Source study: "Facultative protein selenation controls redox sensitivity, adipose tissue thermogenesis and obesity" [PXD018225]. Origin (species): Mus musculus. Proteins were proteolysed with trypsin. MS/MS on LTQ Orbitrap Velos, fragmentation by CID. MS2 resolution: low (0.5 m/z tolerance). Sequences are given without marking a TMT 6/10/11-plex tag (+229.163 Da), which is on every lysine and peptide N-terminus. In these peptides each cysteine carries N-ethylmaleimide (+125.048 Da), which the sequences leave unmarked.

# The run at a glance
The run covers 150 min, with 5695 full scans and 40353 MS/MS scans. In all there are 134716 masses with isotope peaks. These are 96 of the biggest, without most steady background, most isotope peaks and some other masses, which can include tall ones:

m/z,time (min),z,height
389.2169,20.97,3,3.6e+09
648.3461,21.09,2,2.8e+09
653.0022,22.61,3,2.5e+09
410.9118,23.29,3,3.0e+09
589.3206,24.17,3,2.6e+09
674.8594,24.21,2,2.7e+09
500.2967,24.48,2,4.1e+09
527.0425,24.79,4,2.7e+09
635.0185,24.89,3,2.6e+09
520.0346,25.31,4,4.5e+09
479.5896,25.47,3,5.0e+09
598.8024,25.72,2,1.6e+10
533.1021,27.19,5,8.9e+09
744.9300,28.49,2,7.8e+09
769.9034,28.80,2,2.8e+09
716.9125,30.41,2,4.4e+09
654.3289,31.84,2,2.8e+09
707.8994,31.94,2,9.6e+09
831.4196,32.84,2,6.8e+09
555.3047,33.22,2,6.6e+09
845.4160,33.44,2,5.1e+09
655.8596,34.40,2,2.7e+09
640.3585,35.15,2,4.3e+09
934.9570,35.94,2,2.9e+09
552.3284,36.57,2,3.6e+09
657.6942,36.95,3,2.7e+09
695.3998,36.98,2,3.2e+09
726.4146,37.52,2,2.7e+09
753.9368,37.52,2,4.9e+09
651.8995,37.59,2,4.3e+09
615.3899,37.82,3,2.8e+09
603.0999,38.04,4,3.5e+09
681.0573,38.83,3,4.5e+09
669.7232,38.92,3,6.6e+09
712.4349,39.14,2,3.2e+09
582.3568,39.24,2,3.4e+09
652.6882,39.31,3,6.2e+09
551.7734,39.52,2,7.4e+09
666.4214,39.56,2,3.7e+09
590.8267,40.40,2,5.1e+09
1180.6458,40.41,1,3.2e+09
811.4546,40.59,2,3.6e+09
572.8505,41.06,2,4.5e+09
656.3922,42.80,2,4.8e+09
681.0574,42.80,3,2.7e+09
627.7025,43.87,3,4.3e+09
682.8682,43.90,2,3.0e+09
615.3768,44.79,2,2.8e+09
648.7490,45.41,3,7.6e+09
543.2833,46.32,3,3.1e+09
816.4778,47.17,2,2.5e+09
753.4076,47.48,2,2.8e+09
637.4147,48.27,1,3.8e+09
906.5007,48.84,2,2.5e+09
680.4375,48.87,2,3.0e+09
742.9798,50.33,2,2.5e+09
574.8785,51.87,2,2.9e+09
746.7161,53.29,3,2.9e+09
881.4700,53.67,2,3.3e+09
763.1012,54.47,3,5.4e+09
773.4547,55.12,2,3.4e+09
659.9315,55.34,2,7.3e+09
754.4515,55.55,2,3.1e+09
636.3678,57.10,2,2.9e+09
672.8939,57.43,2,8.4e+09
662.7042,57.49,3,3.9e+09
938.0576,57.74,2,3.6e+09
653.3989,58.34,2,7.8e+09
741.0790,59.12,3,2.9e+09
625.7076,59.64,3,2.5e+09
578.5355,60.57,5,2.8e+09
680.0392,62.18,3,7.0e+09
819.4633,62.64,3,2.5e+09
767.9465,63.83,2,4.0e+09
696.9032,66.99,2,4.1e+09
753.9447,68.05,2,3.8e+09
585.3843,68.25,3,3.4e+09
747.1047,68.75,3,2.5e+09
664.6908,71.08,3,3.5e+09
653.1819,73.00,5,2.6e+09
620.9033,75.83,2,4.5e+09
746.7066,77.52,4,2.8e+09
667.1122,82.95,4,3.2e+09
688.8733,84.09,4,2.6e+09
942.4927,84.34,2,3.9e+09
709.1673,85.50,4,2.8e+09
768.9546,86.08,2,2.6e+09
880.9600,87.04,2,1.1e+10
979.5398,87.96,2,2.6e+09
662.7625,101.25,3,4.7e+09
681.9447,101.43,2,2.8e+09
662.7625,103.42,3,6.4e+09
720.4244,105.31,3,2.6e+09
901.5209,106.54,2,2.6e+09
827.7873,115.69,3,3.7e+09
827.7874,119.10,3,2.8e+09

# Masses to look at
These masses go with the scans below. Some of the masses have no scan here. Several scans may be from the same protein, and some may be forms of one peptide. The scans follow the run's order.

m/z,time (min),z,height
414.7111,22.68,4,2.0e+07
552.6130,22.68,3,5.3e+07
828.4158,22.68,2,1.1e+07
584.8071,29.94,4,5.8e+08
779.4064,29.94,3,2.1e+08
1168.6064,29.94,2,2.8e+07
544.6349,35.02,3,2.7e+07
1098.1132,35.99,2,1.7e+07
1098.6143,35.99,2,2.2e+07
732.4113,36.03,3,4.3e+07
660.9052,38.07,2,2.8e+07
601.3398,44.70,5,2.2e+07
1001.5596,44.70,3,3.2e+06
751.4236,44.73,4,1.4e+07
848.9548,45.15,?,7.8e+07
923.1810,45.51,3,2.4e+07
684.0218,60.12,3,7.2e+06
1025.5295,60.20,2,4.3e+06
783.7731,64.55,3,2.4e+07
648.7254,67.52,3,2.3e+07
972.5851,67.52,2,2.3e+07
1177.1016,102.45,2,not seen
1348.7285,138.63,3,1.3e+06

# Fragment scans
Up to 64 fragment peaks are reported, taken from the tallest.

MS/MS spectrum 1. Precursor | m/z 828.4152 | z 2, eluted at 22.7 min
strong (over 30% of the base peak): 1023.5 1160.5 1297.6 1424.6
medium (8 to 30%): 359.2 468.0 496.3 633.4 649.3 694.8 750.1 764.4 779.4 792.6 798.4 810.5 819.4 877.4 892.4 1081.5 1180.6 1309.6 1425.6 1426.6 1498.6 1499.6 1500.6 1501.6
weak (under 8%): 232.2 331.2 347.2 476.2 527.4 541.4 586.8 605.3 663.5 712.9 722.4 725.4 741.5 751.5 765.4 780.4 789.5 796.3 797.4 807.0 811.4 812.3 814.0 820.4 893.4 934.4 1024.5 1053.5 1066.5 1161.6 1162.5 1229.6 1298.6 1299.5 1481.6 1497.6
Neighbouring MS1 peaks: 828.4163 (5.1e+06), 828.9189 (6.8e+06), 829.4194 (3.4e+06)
Match: EHHMLGFVEDGR, 99%
Matched peaks:
232.2	y2
331.2	a1
347.2	y3
359.2	b1
476.2	y4
496.3	b2
605.3	a3
633.4	b3
649.3	y11^2+
712.9	b10^2+
722.4	y6
764.4	b4
765.4	b4 13C
779.4	y7
780.4	y7 13C
819.4	prec-H2O^2+
877.4	b5
892.4	y8
893.4	y8 13C
934.4	b6
1023.5	y9
1024.5	y9 13C
1053.5	a7
1081.5	b7
1160.5	y10
1161.6	y10 13C
1180.6	b8
1297.6	y11
1298.6	y11 13C
1309.6	b9
1424.6	b10
1425.6	b10 13C
1481.6	b11

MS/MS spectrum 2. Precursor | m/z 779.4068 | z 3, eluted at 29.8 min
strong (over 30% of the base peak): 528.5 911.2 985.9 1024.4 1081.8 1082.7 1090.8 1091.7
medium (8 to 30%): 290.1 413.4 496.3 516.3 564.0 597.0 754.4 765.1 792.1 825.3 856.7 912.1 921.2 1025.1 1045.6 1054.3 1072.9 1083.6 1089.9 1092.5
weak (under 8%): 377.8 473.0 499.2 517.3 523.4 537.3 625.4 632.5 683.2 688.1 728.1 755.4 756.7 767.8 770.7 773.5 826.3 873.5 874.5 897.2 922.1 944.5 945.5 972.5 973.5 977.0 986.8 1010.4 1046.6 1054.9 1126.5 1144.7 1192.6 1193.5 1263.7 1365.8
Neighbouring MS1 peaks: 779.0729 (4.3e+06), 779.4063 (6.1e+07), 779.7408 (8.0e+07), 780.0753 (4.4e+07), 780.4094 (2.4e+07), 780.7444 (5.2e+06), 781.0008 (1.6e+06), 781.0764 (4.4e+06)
Match: HEEEAFTAFTAKPEDR, 99%
Matched peaks:
290.1	y2
377.8	b4^2+
413.4	b5^2+
496.3	b2
499.2	y4-NH3
516.3	y4
517.3	y4 13C
523.4	y7^2+
528.5	y12^3+
537.3	b7^2+
564.0	b8-H2O^2+
597.0	y8^2+
625.4	b3
632.5	y9^2+
754.4	b4
755.4	b4 13C
756.7	y11^2+
792.1	y12^2+
825.3	b5
826.3	b5 13C
856.7	y13^2+
873.5	y5
911.2	b12^2+
921.2	y14^2+
944.5	y6
972.5	b6
973.5	b6 13C
985.9	y15^2+
1024.4	b14^2+
1045.6	y7
1046.6	y7 13C
1081.8	b15^2+
1144.7	b8
1192.6	y8
1263.7	y9

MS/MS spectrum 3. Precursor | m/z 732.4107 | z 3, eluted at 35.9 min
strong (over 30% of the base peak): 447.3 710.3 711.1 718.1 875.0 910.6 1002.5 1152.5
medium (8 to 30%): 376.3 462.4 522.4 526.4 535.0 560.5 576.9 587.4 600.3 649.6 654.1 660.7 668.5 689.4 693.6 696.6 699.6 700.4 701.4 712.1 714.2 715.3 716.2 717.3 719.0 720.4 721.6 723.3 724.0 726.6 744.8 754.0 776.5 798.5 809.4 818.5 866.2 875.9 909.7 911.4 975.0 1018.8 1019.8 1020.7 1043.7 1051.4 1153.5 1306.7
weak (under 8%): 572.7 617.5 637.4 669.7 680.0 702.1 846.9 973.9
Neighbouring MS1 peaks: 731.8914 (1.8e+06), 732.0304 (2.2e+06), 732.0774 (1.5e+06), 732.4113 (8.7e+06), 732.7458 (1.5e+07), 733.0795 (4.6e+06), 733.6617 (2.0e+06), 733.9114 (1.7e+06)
Match: QNQPPQETPGISELAK, 99%
Matched peaks:
376.3	y1
447.3	y2
522.4	y8^2+
560.5	y3
572.7	y9^2+
576.9	b8^2+
600.3	b3
637.4	y10^2+
654.1	b10^2+
689.4	y4
701.4	y11^2+ or b11-H2O^2+
710.3	b11^2+
726.6	prec-H2O^3+
754.0	b12^2+
776.5	y5
798.5	y13^2+
818.5	b13^2+
875.0	b14^2+
910.6	b15^2+
1043.7	y8
1152.5	b8
1153.5	b8 13C
1306.7	b10

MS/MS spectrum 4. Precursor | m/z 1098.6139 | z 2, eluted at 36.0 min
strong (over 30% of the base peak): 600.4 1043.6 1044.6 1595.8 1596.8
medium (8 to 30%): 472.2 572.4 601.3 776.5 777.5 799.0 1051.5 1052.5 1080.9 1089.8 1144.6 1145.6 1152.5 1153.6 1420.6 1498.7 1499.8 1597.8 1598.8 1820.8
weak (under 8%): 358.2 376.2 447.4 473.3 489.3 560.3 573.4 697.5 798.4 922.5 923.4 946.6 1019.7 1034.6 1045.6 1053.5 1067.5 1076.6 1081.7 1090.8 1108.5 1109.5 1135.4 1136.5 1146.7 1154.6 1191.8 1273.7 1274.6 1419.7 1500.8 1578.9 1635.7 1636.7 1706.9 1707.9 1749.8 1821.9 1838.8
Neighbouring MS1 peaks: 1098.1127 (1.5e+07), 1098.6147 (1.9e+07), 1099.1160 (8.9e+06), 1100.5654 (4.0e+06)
Match: QNQPPQ[+0.9840]ETPGISELAK, 40% / QNQPPQETPGISELAK isolated at M+1, 40% / QN[+0.9840]QPPQETPGISELAK, 5% / anything else, 15%
Matched peaks, taking the likeliest candidate:
376.2	y1
447.4	y2
472.2	b2
473.3	b2 13C
560.3	y3
572.4	a3
600.4	b3
601.3	b3 13C
697.5	b4
776.5	y5
777.5	y5 13C
799.0	y13^2+
923.4	b6
946.6	y7
1034.6	b7-H2O
1043.6	y8
1052.5	b7
1053.5	b7 13C
1089.8	prec-H2O^2+
1135.4	b8-H2O
1144.6	y9
1153.6	b8
1154.6	b8 13C
1273.7	y10
1420.6	b11
1499.8	y12
1500.8	y12 13C
1578.9	y13-H2O
1596.8	y13
1597.8	y13 13C
1636.7	b13
1706.9	y14-H2O
1707.9	y14-NH3
1749.8	b14
1820.8	b15

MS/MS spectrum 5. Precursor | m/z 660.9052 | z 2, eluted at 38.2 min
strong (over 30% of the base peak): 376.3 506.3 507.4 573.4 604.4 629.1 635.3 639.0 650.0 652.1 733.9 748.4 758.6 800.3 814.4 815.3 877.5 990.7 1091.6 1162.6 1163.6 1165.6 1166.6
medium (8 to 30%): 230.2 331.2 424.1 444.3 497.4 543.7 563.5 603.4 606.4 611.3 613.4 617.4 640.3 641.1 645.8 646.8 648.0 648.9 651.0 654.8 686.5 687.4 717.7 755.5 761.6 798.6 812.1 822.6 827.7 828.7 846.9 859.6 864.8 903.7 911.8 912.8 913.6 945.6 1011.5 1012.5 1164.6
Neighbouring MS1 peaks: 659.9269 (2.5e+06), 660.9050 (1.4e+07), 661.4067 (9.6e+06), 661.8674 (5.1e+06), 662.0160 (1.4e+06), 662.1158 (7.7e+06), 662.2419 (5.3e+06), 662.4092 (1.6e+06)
Match: TIELQMK, 99%
Matched peaks:
331.2	b1
376.3	y1
444.3	b2
573.4	b3
617.4	y3-H2O
635.3	y3
652.1	prec-H2O^2+
686.5	b4
687.4	b4 13C
748.4	y4
814.4	b5
859.6	y5-H2O
877.5	y5
945.6	b6
990.7	y6

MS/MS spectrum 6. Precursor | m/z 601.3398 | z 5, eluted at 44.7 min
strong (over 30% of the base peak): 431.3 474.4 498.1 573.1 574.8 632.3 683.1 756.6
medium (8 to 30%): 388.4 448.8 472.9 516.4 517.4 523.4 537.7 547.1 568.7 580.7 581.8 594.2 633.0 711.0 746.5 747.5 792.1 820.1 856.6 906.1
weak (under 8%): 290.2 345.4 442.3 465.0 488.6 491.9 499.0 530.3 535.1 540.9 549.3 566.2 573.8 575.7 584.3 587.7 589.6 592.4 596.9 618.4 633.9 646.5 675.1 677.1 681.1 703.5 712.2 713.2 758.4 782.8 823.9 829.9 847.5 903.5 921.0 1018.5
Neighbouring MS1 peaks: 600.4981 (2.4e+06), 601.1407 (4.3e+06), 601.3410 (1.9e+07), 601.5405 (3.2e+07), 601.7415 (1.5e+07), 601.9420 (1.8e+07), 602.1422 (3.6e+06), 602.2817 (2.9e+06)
Relative to scan 2, this peptide measures about 666.46 Da heavier. Recurring here: that scan's y2, y4, y7^2+, y9^2+, y11^2+, y12^2+ and y14^2+. Shifted by that mass, divided by the ion's charge: that scan's b5^2+ to 746.5 (b9^2+ here).
Match: LVPKHEEEAFTAFTAKPEDR, 99%
Matched peaks:
290.2	y2
442.3	b2
448.8	b4^2+
472.9	y6^2+
516.4	y4
517.4	b5^2+
523.4	y7^2+
547.1	b10^3+
580.7	b11^3+
632.3	y9^2+
683.1	y10^2+
711.0	b8^2+ or b15^3+
746.5	b9^2+
756.6	y11^2+
792.1	y12^2+
820.1	b10^2+
856.6	y13^2+ or y5-NH3
906.1	b12^2+
921.0	y14^2+

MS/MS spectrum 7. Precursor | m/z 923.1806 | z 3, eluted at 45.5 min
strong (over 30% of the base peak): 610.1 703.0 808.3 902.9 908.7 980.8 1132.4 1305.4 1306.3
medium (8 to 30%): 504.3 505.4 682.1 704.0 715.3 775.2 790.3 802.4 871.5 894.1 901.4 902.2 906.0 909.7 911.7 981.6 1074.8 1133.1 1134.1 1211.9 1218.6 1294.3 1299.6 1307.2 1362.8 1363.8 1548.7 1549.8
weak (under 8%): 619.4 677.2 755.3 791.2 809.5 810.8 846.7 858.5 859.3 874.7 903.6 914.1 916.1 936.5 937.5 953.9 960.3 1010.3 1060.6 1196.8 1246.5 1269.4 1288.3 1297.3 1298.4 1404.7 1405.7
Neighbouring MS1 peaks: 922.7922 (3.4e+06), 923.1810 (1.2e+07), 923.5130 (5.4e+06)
Match: DAYKPITDADKIEDEVTR isolated at M+1, 99%
Matched peaks:
504.3	y4
505.4	y4 13C
610.1	y8^2+
619.4	y5
682.1	b8^2+
703.0	y10^2+
775.2	b10^2+
808.3	y17^3+
858.5	y13-H2O^2+
916.1	y14^2+
936.5	b4
953.9	b11^2+
1010.3	b12^2+
1074.8	b13^2+
1132.4	b14^2+
1196.8	b15^2+
1211.9	y17^2+
1218.6	y8
1246.5	b16^2+
1362.8	b8
1363.8	b8 13C
1404.7	y10
1405.7	y10 13C
1548.7	b10
1549.8	b10 13C

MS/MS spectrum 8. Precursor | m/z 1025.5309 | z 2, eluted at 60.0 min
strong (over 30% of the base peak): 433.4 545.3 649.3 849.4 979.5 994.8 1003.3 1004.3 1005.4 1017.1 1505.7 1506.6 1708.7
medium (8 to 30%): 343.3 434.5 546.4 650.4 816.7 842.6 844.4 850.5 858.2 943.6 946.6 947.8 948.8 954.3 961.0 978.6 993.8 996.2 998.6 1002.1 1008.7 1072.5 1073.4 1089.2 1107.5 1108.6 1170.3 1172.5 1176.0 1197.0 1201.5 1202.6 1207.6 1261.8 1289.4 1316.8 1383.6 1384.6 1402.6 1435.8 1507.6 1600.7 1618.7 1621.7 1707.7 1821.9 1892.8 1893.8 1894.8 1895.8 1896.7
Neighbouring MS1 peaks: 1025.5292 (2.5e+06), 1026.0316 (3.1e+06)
Match: LSDACVEESISEGK, 99%
Matched peaks:
343.3	b1
433.4	y2
434.5	y2 13C
545.3	b3
546.4	b3 13C
649.3	y4
650.4	y4 13C
844.4	b5
849.4	y6
850.5	y6 13C
978.6	y7
1072.5	b7
1073.4	b7 13C
1107.5	y8
1108.6	y8 13C
1201.5	b8
1202.6	b8 13C
1383.6	b10-H2O
1505.7	y11
1707.7	y13

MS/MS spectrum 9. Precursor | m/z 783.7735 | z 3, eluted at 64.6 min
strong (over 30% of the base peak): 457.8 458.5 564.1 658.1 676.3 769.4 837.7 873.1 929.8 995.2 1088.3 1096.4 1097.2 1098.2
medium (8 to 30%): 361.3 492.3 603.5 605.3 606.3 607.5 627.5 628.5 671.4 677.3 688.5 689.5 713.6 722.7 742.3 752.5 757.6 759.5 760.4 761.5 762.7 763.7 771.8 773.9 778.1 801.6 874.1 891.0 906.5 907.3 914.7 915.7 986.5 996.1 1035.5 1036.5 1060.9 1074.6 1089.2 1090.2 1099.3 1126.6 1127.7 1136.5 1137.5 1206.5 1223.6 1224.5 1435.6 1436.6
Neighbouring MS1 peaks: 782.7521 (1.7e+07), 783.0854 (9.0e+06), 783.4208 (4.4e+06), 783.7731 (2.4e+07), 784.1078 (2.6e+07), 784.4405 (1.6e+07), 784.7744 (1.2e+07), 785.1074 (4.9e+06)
Match: MMLATEETSPDLIGVKR, 99%
Matched peaks:
361.3	b1
457.8	y6^2+
492.3	b2
564.1	y8^2+
605.3	b3
606.3	b3 13C
607.5	y9^2+
658.1	y10^2+
671.4	y4-NH3
676.3	b4
677.3	b4 13C
688.5	y4
722.7	y11^2+
801.6	y5
837.7	y13^2+
873.1	y14^2+
906.5	b6
907.3	b6 13C
914.7	y6
915.7	y6 13C
929.8	y15^2+
995.2	y16^2+
1035.5	b7
1036.5	b7 13C
1088.3	b16^2+
1126.6	y8
1127.7	y8 13C
1136.5	b8
1137.5	b8 13C
1223.6	b9
1224.5	b9 13C
1435.6	b11
1436.6	b11 13C

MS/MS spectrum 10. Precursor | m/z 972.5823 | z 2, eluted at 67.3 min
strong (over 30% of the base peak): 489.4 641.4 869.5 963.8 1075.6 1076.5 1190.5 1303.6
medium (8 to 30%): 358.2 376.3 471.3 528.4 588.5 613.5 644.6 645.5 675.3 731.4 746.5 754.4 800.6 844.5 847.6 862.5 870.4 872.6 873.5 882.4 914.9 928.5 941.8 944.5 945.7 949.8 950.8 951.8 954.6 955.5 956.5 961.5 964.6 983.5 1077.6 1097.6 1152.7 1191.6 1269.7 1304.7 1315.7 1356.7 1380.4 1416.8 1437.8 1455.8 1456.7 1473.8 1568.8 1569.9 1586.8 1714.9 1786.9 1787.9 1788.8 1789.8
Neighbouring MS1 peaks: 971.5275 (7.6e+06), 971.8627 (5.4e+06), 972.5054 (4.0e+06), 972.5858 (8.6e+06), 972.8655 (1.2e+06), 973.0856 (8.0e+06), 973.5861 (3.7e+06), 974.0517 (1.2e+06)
Match: QLGIIDNNTASVLK, 99%
Matched peaks:
358.2	b1 or y1-H2O
376.3	y1
471.3	b2 or y2-H2O
489.4	y2
528.4	b3
588.5	y3
613.5	a4
641.4	b4
675.3	y4
746.5	y5
754.4	b5
847.6	y6
869.5	b6
870.4	b6 13C
944.5	y7-NH3
945.7	y7-NH3 13C
961.5	y7
963.8	prec-H2O^2+
983.5	b7
1075.6	y8
1076.5	y8 13C
1097.6	b8
1190.5	y9
1191.6	y9 13C
1269.7	b10
1303.6	y10
1304.7	y10 13C
1356.7	b11
1416.8	y11
1437.8	b12-H2O
1455.8	b12
1456.7	b12 13C
1473.8	y12
1568.8	b13
1569.9	b13 13C
1586.8	y13

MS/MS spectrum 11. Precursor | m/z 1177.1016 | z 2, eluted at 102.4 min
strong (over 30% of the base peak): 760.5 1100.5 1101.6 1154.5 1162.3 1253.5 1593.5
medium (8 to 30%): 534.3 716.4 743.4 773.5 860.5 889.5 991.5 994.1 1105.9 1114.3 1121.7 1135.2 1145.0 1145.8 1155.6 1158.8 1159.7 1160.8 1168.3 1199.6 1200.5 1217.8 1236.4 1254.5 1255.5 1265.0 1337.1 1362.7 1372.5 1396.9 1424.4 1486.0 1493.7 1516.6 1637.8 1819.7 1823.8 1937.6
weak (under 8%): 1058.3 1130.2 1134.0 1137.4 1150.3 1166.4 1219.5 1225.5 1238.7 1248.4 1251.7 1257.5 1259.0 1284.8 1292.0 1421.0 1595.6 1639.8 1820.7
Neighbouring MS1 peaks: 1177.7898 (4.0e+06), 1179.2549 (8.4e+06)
Match: WNGEGSMYVPQDLLPVYR, 99%
Matched peaks:
534.3	y4
716.4	b4
743.4	y6-NH3
760.5	y6
773.5	b5
860.5	b6
991.5	b7
1100.5	y9
1101.6	y9 13C
1137.4	b8-NH3
1154.5	b8
1155.6	b8 13C
1168.3	prec-H2O^2+
1199.6	y10
1200.5	y10 13C
1225.5	a9
1236.4	b9-NH3
1253.5	b9
1254.5	b9 13C
1362.7	y11
1493.7	y12
1593.5	b12
1637.8	y14
1819.7	b14
1820.7	b14 13C
1823.8	y16
1937.6	y17

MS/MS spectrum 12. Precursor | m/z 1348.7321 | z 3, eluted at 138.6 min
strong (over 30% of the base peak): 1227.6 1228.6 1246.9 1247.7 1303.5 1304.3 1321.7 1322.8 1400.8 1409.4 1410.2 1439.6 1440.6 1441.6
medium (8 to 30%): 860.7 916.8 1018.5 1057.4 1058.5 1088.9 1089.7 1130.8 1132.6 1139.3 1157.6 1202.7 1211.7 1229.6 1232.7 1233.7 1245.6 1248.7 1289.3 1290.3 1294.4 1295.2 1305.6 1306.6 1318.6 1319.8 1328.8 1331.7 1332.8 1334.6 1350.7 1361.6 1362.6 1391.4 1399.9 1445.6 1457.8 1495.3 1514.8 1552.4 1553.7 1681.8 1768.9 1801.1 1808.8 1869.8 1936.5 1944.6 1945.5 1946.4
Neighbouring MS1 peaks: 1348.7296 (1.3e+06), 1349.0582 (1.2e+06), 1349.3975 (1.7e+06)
Match: SLSGTLTELDDKLSSGLTSGALPDAVNQQLEAAQR, 90%
Matched peaks:
1018.5	b8
1057.4	y9
1139.3	b18^2+
1227.6	y11
1228.6	b10-H2O
1229.6	b10-H2O 13C
1246.9	b21^2+
1294.4	b22-H2O^2+
1303.5	b22^2+
1361.6	b11
1362.6	b11 13C
1399.9	y25^2+
1409.4	b24^2+
1439.6	y13

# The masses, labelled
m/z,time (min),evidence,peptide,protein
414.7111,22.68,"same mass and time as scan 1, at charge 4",EHHMLGFVEDGR,Dst
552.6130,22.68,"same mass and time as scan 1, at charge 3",EHHMLGFVEDGR,Dst
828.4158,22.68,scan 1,EHHMLGFVEDGR,Dst
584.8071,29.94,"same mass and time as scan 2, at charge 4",HEEEAFTAFTAKPEDR,Mrps34
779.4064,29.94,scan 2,HEEEAFTAFTAKPEDR,Mrps34
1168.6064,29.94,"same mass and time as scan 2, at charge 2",HEEEAFTAFTAKPEDR,Mrps34
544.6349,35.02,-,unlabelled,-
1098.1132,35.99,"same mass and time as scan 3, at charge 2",QNQPPQETPGISELAK,Dst
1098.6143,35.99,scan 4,QNQPPQ[+0.9840]ETPGISELAK (uncertain),Dst
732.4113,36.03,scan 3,QNQPPQETPGISELAK,Dst
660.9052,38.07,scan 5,TIELQMK,Cybb
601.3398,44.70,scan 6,LVPKHEEEAFTAFTAKPEDR,Mrps34
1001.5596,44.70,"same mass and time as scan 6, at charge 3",LVPKHEEEAFTAFTAKPEDR,Mrps34
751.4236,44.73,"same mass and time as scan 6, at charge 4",LVPKHEEEAFTAFTAKPEDR,Mrps34
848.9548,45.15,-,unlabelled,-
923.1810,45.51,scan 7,DAYKPITDADKIEDEVTR isolated at M+1,Dst
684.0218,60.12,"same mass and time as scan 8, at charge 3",LSDACVEESISEGK,Dst
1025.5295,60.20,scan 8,LSDACVEESISEGK,Dst
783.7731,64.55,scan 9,MMLATEETSPDLIGVKR,Dst
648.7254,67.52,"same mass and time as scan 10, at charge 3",QLGIIDNNTASVLK,Dst
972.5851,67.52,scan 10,QLGIIDNNTASVLK,Dst
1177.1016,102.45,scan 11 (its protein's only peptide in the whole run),WNGEGSMYVPQDLLPVYR,Pdxk (rests on one peptide)
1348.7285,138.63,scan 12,SLSGTLTELDDKLSSGLTSGALPDAVNQQLEAAQR,Dst

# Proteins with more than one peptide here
- Scans 1, 3, 4, 7, 8, 9, 10 and 12: 7 peptides of Dystonin (Dst, Q91ZU6). These scans cover residues 1913-1926, 2975-2988, 3072-3083, 3166-3181, 4678-4712, 5168-5184 and 7089-7106 of its 7393 residues.
- Scans 2 and 6: 2 peptides of Small ribosomal subunit protein mS34 (Mrps34, Q9JIK9). These scans cover residues 141-160 of its 218 residues.